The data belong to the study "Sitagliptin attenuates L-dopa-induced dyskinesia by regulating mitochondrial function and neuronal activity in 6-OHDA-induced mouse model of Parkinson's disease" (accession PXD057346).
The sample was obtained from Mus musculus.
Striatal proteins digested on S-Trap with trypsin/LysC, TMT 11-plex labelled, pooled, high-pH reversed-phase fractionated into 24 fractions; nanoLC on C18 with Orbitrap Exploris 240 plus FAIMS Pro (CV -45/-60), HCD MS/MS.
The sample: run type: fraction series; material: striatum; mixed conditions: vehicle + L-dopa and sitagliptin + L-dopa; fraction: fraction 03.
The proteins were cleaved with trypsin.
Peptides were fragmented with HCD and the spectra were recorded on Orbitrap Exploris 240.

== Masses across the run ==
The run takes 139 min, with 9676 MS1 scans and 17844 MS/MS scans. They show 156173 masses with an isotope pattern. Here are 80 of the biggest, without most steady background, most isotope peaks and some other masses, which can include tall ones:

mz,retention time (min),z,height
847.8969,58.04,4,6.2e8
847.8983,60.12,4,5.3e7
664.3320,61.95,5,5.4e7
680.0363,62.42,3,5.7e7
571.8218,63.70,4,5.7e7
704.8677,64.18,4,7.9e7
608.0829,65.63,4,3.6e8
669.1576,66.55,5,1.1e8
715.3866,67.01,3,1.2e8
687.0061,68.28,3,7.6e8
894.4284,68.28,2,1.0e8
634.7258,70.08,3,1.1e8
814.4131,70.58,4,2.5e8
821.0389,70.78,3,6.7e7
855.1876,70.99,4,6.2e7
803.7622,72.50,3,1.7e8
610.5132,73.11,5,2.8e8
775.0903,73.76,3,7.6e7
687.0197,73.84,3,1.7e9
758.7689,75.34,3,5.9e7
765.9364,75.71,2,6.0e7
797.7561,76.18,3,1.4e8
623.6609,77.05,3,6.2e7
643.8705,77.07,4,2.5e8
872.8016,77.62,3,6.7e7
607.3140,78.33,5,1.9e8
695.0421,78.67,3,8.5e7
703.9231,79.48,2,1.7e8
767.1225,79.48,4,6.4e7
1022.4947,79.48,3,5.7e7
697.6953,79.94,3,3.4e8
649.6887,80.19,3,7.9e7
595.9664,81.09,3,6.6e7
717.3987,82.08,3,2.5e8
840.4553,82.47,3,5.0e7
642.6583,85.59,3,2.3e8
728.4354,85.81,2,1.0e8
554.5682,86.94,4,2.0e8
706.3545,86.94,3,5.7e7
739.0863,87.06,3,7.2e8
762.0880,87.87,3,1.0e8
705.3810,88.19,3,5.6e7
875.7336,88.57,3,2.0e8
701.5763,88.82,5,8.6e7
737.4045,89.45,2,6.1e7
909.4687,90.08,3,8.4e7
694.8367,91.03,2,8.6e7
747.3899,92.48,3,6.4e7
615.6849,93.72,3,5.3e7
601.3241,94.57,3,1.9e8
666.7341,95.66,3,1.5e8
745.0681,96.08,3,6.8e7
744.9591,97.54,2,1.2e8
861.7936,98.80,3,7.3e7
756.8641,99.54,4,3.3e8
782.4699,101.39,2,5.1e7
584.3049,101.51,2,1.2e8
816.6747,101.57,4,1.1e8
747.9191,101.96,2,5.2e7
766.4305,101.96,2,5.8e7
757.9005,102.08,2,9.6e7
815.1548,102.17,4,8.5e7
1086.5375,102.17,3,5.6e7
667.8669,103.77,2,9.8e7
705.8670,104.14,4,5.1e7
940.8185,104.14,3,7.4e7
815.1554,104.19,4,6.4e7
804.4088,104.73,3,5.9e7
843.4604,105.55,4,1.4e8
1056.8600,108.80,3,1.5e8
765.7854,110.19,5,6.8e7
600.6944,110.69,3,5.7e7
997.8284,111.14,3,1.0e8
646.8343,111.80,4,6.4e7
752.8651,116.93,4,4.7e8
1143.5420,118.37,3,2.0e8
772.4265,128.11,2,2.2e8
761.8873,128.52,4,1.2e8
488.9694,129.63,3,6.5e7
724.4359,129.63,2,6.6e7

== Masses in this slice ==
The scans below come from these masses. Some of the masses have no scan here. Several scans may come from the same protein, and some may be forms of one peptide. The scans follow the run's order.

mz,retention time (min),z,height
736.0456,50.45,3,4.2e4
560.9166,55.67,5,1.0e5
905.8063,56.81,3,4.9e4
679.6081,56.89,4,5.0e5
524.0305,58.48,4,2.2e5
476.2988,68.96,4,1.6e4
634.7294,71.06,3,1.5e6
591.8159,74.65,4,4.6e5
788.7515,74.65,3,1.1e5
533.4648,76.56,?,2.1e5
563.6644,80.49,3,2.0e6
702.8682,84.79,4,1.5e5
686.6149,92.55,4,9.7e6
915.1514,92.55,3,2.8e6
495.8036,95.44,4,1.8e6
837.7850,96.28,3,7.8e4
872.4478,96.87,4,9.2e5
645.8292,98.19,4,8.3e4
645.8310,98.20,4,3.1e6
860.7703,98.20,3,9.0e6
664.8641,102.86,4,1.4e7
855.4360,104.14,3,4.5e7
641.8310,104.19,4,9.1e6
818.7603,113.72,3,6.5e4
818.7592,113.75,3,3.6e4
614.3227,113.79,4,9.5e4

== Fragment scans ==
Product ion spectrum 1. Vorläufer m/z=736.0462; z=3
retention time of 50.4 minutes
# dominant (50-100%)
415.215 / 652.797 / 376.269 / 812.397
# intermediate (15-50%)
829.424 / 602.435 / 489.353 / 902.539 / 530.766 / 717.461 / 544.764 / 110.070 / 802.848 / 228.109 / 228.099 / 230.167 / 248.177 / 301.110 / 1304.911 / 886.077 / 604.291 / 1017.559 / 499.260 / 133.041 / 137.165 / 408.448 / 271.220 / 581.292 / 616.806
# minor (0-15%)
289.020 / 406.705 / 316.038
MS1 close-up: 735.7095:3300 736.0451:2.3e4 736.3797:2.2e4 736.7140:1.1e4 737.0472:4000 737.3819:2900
Sequence: (tmt)-DRVNDVC(cam)TN(deam)GQDLIK(tmt) - secure
From: Spectrin alpha chain, non-erythrocytic 1 (Sptan1, P16546)
Ions assigned:
y1 376.269
y2 489.353
y3 602.435
y4 717.461
y6 902.539
y7 1017.559
b5 829.424
b5 2+ 415.215
b7 2+ 544.764
b9 2+ 652.797
b12 2+ 802.848
b5-NH3 812.397
b5-NH3 2+ 406.705
int N(deam)GQ 301.110
immonium C(cam) 133.041
tag ion 230.167

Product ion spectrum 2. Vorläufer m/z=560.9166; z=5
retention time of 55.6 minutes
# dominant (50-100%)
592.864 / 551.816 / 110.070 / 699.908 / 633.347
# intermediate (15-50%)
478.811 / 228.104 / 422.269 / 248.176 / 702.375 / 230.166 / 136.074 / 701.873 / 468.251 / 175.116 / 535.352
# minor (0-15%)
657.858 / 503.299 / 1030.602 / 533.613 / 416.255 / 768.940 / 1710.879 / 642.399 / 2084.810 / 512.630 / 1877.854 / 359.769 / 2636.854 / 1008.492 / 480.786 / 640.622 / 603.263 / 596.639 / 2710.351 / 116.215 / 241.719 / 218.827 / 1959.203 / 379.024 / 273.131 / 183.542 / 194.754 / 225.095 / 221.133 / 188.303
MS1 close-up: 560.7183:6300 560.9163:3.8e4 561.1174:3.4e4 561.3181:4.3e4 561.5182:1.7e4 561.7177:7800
Sequence: (tmt)-AGQK(tmt)LIDVN(deam)HYAK(tmt)EEVAAR - probable
From: Spectrin alpha chain, non-erythrocytic 1 (Sptan1, P16546)
Ions assigned:
y1 175.116
y4 416.255
y8 2+ 551.816
y9 2+ 633.347
y10 2+ 701.873
y10 3+ 468.251
b4 2+ 422.269
b5 2+ 478.811
b6 2+ 535.352
b7 2+ 592.864
b8 2+ 642.399
b9 2+ 699.908
b10 3+ 512.630
immonium H 110.070
immonium Y 136.074
tag ion 230.166
y10 2+ M+1 702.375

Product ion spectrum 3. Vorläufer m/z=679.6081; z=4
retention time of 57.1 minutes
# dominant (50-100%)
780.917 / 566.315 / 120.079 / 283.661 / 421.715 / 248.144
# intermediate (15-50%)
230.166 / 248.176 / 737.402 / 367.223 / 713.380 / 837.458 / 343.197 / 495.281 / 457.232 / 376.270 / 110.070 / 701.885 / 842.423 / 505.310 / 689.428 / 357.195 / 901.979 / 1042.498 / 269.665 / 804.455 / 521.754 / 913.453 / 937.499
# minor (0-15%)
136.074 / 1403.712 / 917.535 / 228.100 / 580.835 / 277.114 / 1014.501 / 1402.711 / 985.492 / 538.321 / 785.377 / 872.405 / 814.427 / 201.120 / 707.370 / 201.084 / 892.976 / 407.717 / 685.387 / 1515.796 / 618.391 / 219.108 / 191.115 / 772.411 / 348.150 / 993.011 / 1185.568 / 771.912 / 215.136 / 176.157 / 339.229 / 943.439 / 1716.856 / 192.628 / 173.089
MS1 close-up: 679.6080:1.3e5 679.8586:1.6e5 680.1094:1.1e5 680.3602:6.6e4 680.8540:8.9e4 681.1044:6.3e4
Sequence: (tmt)-HQAFEAELSANQSRIDALEK(tmt) - secure
From: Spectrin alpha chain, non-erythrocytic 1 (Sptan1, P16546)
Ions assigned:
y1 376.270
y2 505.310
y3 618.391
y4 689.428
y5 804.455
y6 917.535
y8 2+ 580.835
y10 2+ 701.885
y11 2+ 737.402
y12 2+ 780.917
y13 2+ 837.458
y14 2+ 901.979
y15 2+ 937.499
b1 367.223
b2 495.281
b2 2+ 248.144
b3 566.315
b3 2+ 283.661
b4 713.380
b4 2+ 357.195
b5 842.423
b5 2+ 421.715
b6 913.453
b6 2+ 457.232
b7 1042.498
b7 2+ 521.754
y12-H2O 2+ 771.912
y12-NH3 2+ 772.411
y14-H2O 2+ 892.976
y16-H2O 2+ 993.011
a1 339.229
a3 538.321
a4 685.387
a5 814.427
a7 1014.501
int EA-CO 173.089
int AF-CO 191.115
int EA 201.084
int LS 201.120
int AF 219.108
int FE 277.114
int AFE 348.150
immonium H 110.070
immonium F 120.079
tag ion 230.166

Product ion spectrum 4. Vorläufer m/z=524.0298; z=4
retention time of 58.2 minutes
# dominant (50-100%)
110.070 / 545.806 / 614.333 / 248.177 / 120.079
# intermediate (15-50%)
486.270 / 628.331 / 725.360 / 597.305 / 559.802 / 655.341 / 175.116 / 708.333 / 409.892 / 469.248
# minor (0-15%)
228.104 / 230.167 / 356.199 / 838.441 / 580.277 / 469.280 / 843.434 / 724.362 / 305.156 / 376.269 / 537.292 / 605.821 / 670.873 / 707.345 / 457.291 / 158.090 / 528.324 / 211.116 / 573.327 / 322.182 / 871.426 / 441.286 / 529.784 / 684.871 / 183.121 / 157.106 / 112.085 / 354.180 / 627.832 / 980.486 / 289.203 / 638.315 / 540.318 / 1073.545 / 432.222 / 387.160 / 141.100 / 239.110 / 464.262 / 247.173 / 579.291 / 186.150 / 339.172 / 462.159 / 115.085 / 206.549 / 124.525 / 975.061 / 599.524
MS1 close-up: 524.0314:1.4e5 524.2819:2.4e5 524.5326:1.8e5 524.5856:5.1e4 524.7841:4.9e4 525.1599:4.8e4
Sequence: (tmt)-RAQLADSFHLQQFFR - secure
From: Spectrin alpha chain, non-erythrocytic 1 (Sptan1, P16546)
Ions assigned:
y1 175.116
y2 322.182
y3 469.248
y4 597.305
y5 725.360
y6 838.441
b7 2+ 486.270
b8 2+ 559.802
b9 2+ 628.331
b10 2+ 684.871
y1-H2O 157.106
y1-NH3 158.090
y2-NH3 305.156
y4-H2O 579.291
y4-NH3 580.277
y5-NH3 708.333
immonium H 110.070
immonium R-NH3 112.085
immonium F 120.079
tag ion 230.167

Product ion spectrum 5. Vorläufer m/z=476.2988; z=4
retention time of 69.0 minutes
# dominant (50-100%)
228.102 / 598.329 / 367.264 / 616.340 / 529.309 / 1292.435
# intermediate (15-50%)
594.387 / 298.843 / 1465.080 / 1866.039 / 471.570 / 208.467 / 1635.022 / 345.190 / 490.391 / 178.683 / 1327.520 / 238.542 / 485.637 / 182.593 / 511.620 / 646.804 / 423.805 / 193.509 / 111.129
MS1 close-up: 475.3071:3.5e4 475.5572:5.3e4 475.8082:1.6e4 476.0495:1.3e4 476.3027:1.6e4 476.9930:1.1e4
Sequence: (tmt)-DLASVNNLLK(tmt)K(tmt) - secure
From: Spectrin alpha chain, non-erythrocytic 1 (Sptan1, P16546)
Ions assigned:
y2 2+ 367.264
y3 2+ 423.805
y6 2+ 594.387
b1 345.190
b3 529.309
b4 616.340
b4-H2O 598.329

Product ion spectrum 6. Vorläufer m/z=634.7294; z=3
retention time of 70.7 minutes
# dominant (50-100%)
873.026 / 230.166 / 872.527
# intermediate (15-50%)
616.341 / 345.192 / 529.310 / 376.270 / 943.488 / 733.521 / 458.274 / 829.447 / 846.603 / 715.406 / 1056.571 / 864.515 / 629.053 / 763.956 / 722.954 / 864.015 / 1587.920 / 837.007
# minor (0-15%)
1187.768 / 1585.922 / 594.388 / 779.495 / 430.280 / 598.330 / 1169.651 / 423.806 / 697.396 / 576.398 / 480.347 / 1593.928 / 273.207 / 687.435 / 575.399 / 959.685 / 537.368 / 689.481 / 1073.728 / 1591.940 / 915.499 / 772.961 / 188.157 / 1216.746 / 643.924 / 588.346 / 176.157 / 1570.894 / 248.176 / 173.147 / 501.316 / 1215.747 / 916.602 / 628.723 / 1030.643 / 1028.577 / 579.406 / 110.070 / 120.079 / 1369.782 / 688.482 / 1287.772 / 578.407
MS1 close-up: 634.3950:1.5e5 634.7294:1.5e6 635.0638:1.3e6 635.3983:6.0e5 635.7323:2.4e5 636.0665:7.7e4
Same neutral mass as scan 5, in a different charge state, but 2 min later. Shared peaks include that scan's b1, b3, b4, y3 2+ and y6 2+.
Sequence: (tmt)-DLASVNNLLK(tmt)K(tmt) - secure
From: Spectrin alpha chain, non-erythrocytic 1 (Sptan1, P16546)
Ions assigned:
y1 376.270
y2 733.521
y3 846.603
y3 2+ 423.806
y4 959.685
y4 2+ 480.347
y5 1073.728
y5 2+ 537.368
y6 1187.768
y6 2+ 594.388
y7 2+ 643.924
y8 2+ 687.435
y9 2+ 722.954
y10 2+ 779.495
b1 345.192
b2 458.274
b3 529.310
b4 616.341
b5 715.406
b6 829.447
b7 943.488
b8 1056.571
b9 1169.651
b10 2+ 763.956
b4-H2O 598.330
b5-H2O 697.396
a2 430.280
a3 501.316
a4 588.346
a7 915.499
a8 1028.577
p-H2O 3+ 628.723
p-NH3 3+ 629.053
tag ion 230.166

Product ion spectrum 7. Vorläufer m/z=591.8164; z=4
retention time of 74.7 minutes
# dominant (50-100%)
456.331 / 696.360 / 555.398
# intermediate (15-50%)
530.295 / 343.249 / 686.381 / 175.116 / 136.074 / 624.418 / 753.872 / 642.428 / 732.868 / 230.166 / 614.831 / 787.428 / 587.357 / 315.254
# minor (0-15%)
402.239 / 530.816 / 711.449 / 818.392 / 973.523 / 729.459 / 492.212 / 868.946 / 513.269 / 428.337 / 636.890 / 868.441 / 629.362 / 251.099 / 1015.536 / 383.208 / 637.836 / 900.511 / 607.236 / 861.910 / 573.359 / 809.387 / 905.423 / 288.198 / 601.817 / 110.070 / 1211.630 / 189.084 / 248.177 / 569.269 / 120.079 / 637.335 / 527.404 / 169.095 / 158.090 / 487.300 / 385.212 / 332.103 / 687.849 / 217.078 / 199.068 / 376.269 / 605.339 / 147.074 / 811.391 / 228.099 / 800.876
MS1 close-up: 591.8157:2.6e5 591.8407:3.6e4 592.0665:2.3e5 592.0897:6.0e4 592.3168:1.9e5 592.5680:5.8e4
Sequence: (tmt)-LLVSSEDYGRDLTGVQNLR - secure
From: Spectrin alpha chain, non-erythrocytic 1 (Sptan1, P16546)
Ions assigned:
y1 175.116
y2 288.198
y3 402.239
y4 530.295
y5 629.362
y6 686.381
y7 787.428
y8 900.511
y9 1015.536
y11 2+ 614.831
y12 2+ 696.360
y13 2+ 753.872
y14 2+ 818.392
y15 2+ 861.910
y16 2+ 905.423
b1 343.249
b2 456.331
b3 555.398
b4 642.428
b5 729.459
b7 973.523
b11 2+ 732.868
b14 2+ 868.441
y1-NH3 158.090
y3-NH3 385.212
y4-NH3 513.269
y11-NH3 1211.630
y12-NH3 2+ 687.849
y14-H2O 2+ 809.387
b4-H2O 624.418
b5-H2O 711.449
a1 315.254
a2 428.337
a3 527.404
int SE-CO 189.084
int SE-H2O 199.068
int SE 217.078
int SED 332.103
int DYGR 492.212
immonium Y 136.074
tag ion 230.166
b14 2+ M+1 868.946

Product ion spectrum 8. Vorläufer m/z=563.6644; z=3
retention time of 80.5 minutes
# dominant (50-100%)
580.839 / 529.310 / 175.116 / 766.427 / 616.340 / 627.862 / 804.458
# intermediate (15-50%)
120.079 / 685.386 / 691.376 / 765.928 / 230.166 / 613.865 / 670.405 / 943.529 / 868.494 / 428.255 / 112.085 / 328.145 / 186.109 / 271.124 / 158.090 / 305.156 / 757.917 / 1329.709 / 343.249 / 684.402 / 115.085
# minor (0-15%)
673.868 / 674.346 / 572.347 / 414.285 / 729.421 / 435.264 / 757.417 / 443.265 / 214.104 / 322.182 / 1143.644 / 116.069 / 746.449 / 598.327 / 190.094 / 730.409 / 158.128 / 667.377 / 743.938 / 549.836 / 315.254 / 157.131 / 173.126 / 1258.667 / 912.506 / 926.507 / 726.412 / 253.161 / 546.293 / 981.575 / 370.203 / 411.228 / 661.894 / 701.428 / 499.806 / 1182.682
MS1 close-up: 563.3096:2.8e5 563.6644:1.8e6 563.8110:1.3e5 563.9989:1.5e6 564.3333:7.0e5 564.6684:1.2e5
Sequence: (tmt)-LADSLRLQQLFR - secure
From: Spectrin alpha chain, non-erythrocytic 1 (Sptan1, P16546)
Ions assigned:
y1 175.116
y2 322.182
y3 435.264
y5 691.376
y6 804.458
y9 2+ 580.839
y11 2+ 673.868
b1 343.249
b2 414.285
b3 529.310
b4 616.340
b5 729.421
b6 2+ 443.265
b7 2+ 499.806
b9 2+ 627.862
b10 2+ 684.402
y1-NH3 158.090
y2-NH3 305.156
y4-NH3 546.293
y5-NH3 674.346
y7-NH3 943.529
y9-NH3 1143.644
y10-NH3 1258.667
y11-NH3 1329.709
b4-H2O 598.327
b6-NH3 868.494
b7-NH3 981.575
a1 315.254
a5 701.428
int LQQ 370.203
immonium R-NH3 112.085
immonium F 120.079
tag ion 230.166

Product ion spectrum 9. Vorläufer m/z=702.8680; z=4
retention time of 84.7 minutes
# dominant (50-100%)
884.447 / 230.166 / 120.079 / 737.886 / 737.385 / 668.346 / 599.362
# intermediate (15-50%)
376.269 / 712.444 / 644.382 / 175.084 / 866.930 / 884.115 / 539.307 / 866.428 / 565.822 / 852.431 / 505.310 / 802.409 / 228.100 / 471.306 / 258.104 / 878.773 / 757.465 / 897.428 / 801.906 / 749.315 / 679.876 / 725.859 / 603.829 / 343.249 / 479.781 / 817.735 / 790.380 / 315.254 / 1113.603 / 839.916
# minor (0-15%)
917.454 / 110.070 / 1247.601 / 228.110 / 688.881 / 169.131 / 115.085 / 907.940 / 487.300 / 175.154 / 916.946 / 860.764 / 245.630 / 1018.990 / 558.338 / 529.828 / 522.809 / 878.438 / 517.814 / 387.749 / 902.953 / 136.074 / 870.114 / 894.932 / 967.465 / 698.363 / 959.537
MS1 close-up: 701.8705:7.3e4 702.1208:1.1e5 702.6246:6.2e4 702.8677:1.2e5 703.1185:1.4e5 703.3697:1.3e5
Sequence: (tmt)-LQQLFRDVEDEETW(ox)IREK(tmt) - favoured
From: Spectrin alpha chain, non-erythrocytic 1 (Sptan1, P16546), if the peptide is right
Ions assigned:
y1 376.269
y2 505.310
y4 2+ 387.749
y6 2+ 539.307
y7 2+ 603.829
y8 2+ 668.346
y9 2+ 725.859
y10 2+ 790.380
y11 2+ 839.916
y12 2+ 897.428
b1 343.249
b2 471.306
b3 599.362
b4 712.444
b7 2+ 565.822
b9 2+ 679.876
b10 2+ 737.385
b11 2+ 801.906
b12 2+ 866.428
b13 2+ 916.946
y2-H2O 487.300
y3-NH3 644.382
y4-NH3 757.465
y5-NH3 959.537
y5-H2O 2+ 479.781
b7-NH3 1113.603
b13-H2O 2+ 907.940
a1 315.254
p-H2O 4+ 698.363
immonium F 120.079
tag ion 230.166
b10 2+ M+1 737.886
b11 2+ M+1 802.409
b12 2+ M+1 866.930
b13 2+ M+1 917.454

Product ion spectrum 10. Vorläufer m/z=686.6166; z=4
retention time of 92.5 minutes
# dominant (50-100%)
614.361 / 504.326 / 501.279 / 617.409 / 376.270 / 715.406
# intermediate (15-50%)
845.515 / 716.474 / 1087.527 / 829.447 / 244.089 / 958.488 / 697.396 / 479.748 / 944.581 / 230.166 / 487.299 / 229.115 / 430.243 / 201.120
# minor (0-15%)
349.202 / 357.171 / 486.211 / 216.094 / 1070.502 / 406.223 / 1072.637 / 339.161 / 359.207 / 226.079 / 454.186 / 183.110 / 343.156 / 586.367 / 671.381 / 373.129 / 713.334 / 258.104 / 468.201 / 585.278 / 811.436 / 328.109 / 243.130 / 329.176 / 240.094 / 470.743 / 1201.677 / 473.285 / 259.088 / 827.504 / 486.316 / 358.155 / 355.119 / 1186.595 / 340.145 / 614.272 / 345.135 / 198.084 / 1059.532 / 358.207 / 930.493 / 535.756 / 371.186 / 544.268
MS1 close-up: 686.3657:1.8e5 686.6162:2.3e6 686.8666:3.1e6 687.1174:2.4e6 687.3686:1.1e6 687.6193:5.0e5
Sequence: (tmt)-EAALTNEEVGADLEQVEVLQK(tmt) - secure
From: Spectrin alpha chain, non-erythrocytic 1 (Sptan1, P16546)
Ions assigned:
y1 376.270
y2 504.326
y3 617.409
y4 716.474
y5 845.515
y6 944.581
y7 1072.637
y8 1201.677
b1 359.207
b2 430.243
b3 501.279
b4 614.361
b5 715.406
b6 829.447
b7 958.488
b8 1087.527
b9 1186.595
y2-H2O 486.316
y2-NH3 487.299
y5-H2O 827.504
b5-H2O 697.396
b6-H2O 811.436
b8-NH3 1070.502
a3 473.285
a4 586.367
a7 930.493
a8 1059.532
int TN-H2O 198.084
int EV-CO 201.120
int TN 216.094
int NE-H2O 226.079
int EV 229.115
int EQ-H2O 240.094
int LE 243.130
int NE 244.089
int EQ 258.104
int EE 259.088
int LTN 329.176
int EQV-H2O 339.161
int EEV-H2O 340.145
int VGAD 343.156
int TNE 345.135
int NEE-H2O 355.119
int EQV 357.171
int EEV 358.155
int LEQ 371.186
int NEE 373.129
int DLEQ 486.211
tag ion 230.166

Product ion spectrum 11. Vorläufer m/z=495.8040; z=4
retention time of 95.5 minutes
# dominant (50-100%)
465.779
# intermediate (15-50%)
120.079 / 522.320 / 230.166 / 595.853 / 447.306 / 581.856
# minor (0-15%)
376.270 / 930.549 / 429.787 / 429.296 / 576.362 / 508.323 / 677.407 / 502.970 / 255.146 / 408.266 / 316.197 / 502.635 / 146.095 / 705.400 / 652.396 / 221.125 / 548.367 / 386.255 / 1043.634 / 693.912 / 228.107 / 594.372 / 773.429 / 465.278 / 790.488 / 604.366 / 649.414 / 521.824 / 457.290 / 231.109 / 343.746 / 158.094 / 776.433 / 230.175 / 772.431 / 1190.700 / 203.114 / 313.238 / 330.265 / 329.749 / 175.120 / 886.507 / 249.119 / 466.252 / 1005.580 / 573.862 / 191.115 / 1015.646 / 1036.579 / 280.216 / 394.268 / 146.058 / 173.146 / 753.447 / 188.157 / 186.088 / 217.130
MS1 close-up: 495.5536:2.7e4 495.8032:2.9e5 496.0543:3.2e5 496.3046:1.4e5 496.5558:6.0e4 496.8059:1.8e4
Sequence: (tmt)-K(tmt)VEDLFLT(-h2o)FAK(tmt) - probable
From: Spectrin alpha chain, non-erythrocytic 1 (Sptan1, P16546)
Ions assigned:
y1 376.270
y2 447.306
y3 594.372
y4 677.407
y5 790.488
b2 2+ 343.746
b3 2+ 408.266
b4 930.549
b4 2+ 465.779
b5 1043.634
b5 2+ 522.320
b6 1190.700
b6 2+ 595.853
b7 2+ 652.396
b8 2+ 693.912
y2-H2O 429.296
y3-H2O 576.362
int T(-h2o)F-CO 203.114
int T(-h2o)F 231.109
immonium F 120.079
tag ion 230.166

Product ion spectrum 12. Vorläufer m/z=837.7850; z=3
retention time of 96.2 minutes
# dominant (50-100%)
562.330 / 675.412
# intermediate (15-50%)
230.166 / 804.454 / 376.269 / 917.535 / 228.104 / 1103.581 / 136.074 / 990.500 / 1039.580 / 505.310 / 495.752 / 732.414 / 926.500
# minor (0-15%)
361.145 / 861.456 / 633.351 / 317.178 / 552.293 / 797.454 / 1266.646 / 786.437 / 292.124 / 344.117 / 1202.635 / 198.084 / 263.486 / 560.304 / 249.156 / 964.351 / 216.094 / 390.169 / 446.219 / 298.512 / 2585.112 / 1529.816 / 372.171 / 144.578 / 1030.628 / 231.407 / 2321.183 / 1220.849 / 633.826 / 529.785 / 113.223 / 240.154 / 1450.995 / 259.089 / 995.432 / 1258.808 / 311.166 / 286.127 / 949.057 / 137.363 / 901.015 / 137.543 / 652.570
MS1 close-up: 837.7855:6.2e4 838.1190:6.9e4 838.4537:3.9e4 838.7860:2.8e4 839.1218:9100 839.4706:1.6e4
Sequence: M(ox)K(tmt)QVEELYQSLLELGEK(tmt) - secure
From: Spectrin alpha chain, non-erythrocytic 1 (Sptan1, P16546)
Ions assigned:
y1 376.269
y2 505.310
y3 562.330
y4 675.412
y5 804.454
y6 917.535
y7 1030.628
b3 633.351
b3 2+ 317.178
b4 732.414
b5 861.456
b6 990.500
b6 2+ 495.752
b7 1103.581
b7 2+ 552.293
b8 1266.646
b8 2+ 633.826
y5-H2O 786.437
b5-CH4SO 797.454
b6-CH4SO 926.500
b7-CH4SO 1039.580
b8-CH4SO 1202.635
int QS-H2O 198.084
int QS 216.094
int EE 259.089
int YQ 292.124
int EEL 372.171
immonium Y 136.074
tag ion 230.166

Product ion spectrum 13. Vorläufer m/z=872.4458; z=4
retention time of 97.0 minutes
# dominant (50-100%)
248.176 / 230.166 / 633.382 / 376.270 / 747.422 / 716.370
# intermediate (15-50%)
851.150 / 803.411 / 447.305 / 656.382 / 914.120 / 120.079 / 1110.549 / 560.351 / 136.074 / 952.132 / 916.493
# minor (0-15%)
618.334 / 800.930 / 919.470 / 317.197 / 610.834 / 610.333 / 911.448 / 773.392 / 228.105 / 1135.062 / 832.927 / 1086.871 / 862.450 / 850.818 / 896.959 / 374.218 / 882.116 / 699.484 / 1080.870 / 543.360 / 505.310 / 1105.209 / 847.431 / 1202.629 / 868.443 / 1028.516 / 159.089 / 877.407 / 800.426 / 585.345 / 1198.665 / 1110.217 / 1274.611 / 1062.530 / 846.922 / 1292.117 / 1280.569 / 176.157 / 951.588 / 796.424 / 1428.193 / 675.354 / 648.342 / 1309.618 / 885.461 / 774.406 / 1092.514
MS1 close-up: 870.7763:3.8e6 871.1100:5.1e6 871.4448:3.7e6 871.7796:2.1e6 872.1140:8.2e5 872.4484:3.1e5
Sequence: (tmt)-QQVAPM(ox)DDETGK(tmt)ELVLALYDYQEK(tmt) - probable
From: Spectrin alpha chain, non-erythrocytic 1 (Sptan1, P16546)
Ions assigned:
y1 376.270
y2 505.310
y4 796.424
y5 911.448
b3 585.345
b4 656.382
immonium Y 136.074
tag ion 230.166

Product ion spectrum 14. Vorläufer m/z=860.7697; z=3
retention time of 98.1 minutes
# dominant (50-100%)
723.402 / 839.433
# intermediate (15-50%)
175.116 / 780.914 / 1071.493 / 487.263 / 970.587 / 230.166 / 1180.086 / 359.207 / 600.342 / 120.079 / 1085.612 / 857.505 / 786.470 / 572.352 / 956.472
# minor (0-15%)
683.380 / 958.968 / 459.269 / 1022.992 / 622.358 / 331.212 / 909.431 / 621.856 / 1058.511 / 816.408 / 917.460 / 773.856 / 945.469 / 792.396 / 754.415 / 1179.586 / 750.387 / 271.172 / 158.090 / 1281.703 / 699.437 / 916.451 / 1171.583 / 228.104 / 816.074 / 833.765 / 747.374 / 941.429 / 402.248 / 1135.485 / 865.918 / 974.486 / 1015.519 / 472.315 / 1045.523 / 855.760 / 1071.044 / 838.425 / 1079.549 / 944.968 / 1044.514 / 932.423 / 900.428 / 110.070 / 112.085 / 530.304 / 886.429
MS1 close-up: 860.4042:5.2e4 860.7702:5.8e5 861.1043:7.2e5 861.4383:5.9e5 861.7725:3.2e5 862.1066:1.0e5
Sequence: (tmt)-EQLM(ox)ASDDFGRDLASVQALLR - secure
From: Spectrin alpha chain, non-erythrocytic 1 (Sptan1, P16546)
Ions assigned:
y1 175.116
y4 472.315
y6 699.437
y7 786.470
y8 857.505
y9 970.587
y10 1085.612
y13 2+ 723.402
y14 2+ 780.914
y15 2+ 838.425
y17 2+ 917.460
b1 359.207
b2 487.263
b3 600.342
b4 747.374
b8 1135.485
b15 2+ 941.429
y1-NH3 158.090
y2-NH3 271.172
y12-NH3 1281.703
b4-CH4SO 683.380
b5-CH4SO 754.415
b7-CH4SO 956.472
b8-CH4SO 1071.493
b15-H2O 2+ 932.423
a1 331.212
a2 459.269
a3 572.352
p-CH4SO 3+ 839.433
immonium R-NH3 112.085
immonium F 120.079
tag ion 230.166

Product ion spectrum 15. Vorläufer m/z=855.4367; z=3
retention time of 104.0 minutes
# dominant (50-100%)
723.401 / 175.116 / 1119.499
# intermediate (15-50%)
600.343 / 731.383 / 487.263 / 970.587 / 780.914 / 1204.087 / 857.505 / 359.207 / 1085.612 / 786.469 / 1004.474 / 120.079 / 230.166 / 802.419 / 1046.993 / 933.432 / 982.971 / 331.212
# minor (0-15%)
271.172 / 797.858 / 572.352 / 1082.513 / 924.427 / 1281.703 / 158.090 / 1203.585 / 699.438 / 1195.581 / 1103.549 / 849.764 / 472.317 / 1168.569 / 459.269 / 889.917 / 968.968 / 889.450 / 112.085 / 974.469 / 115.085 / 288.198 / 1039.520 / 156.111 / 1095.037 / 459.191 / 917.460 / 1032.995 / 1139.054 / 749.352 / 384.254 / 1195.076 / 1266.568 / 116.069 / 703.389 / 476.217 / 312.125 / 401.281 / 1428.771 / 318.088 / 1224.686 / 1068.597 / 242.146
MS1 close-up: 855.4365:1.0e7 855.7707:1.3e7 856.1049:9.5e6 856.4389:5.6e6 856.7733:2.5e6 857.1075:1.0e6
Compared with scan 14, the neutral mass is about 16.00 Da lighter. Shared peaks include that scan's y6, y7, y8, y9, y10, y13 2+, y14 2+ and y17 2+. Moved by the same mass, divided by the ion's charge: that scan's b4 to 731.383, b8 to 1119.499, b15 2+ to 933.432.
Sequence: (tmt)-EQLMASDDFGRDLASVQALLR - secure
From: Spectrin alpha chain, non-erythrocytic 1 (Sptan1, P16546)
Ions assigned:
y1 175.116
y2 288.198
y3 401.281
y4 472.317
y6 699.438
y7 786.469
y8 857.505
y9 970.587
y10 1085.612
y13 2+ 723.401
y14 2+ 780.914
y17 2+ 917.460
y19 2+ 1039.520
y20 2+ 1103.549
b1 359.207
b2 487.263
b3 600.343
b4 731.383
b5 802.419
b6 889.450
b7 1004.474
b8 1119.499
b9 1266.568
b12 2+ 797.858
b14 2+ 889.917
b15 2+ 933.432
b16 2+ 982.971
b17 2+ 1046.993
b18 2+ 1082.513
b19 2+ 1139.054
y1-NH3 158.090
y2-NH3 271.172
y3-NH3 384.254
y11-NH3 1224.686
y12-NH3 1281.703
y13-NH3 1428.771
y20-NH3 2+ 1095.037
b15-H2O 2+ 924.427
a1 331.212
a2 459.269
a3 572.352
a4 703.389
p-NH3 3+ 849.764
int QL 242.146
int SDD 318.088
int DFGR 476.217
immonium R-NH3 112.085
immonium F 120.079
tag ion 230.166

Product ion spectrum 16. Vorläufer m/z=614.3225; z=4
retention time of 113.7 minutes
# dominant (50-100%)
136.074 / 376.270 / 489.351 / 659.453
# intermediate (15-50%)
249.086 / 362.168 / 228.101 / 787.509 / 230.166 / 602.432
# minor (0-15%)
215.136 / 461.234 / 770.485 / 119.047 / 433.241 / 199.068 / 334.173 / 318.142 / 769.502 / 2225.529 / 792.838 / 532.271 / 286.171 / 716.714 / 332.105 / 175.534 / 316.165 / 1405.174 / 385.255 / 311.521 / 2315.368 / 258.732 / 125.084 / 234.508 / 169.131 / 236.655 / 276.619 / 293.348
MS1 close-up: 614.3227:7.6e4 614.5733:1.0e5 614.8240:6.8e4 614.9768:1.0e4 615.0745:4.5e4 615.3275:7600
Sequence: M(ox)TLVASEDYGDTLAAIQGLLK(tmt) - probable
From: Spectrin alpha chain, non-erythrocytic 1 (Sptan1, P16546)
Ions assigned:
y1 376.270
y2 489.351
y3 602.432
y4 659.453
y5 787.509
b2 249.086
b3 362.168
b4 461.234
b5 532.271
y5-NH3 770.485
a3 334.173
a4 433.241
int TL 215.136
int TLA 286.171
int SED 332.105
immonium Y 136.074
tag ion 230.166

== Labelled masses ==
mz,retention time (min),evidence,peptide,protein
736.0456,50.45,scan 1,(tmt)-DRVNDVC(cam)TN(deam)GQDLIK(tmt),Sptan1
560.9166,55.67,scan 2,(tmt)-AGQK(tmt)LIDVN(deam)HYAK(tmt)EEVAAR,Sptan1
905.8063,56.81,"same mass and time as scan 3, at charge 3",(tmt)-HQAFEAELSANQSRIDALEK(tmt),Sptan1
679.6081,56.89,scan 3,(tmt)-HQAFEAELSANQSRIDALEK(tmt),Sptan1
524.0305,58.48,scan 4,(tmt)-RAQLADSFHLQQFFR,Sptan1
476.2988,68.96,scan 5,(tmt)-DLASVNNLLK(tmt)K(tmt),Sptan1
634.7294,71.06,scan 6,(tmt)-DLASVNNLLK(tmt)K(tmt),Sptan1
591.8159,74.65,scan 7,(tmt)-LLVSSEDYGRDLTGVQNLR,Sptan1
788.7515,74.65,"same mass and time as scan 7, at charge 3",(tmt)-LLVSSEDYGRDLTGVQNLR,Sptan1
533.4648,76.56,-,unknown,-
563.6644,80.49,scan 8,(tmt)-LADSLRLQQLFR,Sptan1
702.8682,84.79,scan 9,(tmt)-LQQLFRDVEDEETW(ox)IREK(tmt) (uncertain),"Sptan1, if the peptide is right"
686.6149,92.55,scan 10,(tmt)-EAALTNEEVGADLEQVEVLQK(tmt),Sptan1
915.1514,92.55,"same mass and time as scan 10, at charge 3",(tmt)-EAALTNEEVGADLEQVEVLQK(tmt),Sptan1
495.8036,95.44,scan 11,(tmt)-K(tmt)VEDLFLT(-h2o)FAK(tmt),Sptan1
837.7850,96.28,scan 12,M(ox)K(tmt)QVEELYQSLLELGEK(tmt),Sptan1
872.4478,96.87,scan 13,(tmt)-QQVAPM(ox)DDETGK(tmt)ELVLALYDYQEK(tmt),Sptan1
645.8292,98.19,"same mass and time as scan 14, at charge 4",(tmt)-EQLM(ox)ASDDFGRDLASVQALLR,Sptan1
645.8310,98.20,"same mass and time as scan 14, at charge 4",(tmt)-EQLM(ox)ASDDFGRDLASVQALLR,Sptan1
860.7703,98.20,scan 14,(tmt)-EQLM(ox)ASDDFGRDLASVQALLR,Sptan1
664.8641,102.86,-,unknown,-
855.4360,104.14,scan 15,(tmt)-EQLMASDDFGRDLASVQALLR,Sptan1
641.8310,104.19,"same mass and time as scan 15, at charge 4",(tmt)-EQLMASDDFGRDLASVQALLR,Sptan1
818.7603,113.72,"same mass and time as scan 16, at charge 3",M(ox)TLVASEDYGDTLAAIQGLLK(tmt),Sptan1
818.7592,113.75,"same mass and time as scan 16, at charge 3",M(ox)TLVASEDYGDTLAAIQGLLK(tmt),Sptan1
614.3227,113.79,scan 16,M(ox)TLVASEDYGDTLAAIQGLLK(tmt),Sptan1

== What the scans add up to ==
- Scans 1, 2, 3, 4, 5, 6, 7, 8, 10, 11, 12, 13, 14, 15 and 16: 13 peptides of Spectrin alpha chain, non-erythrocytic 1 (Sptan1, P16546). These scans cover residues 275-295, 566-580, 614-652, 780-791, 958-981, 1066-1082, 1111-1131, 1689-1699, 1785-1803, 1890-1910, 1924-1938 and 2088-2098 of its 2472 residues. Scan 9 may belong here too.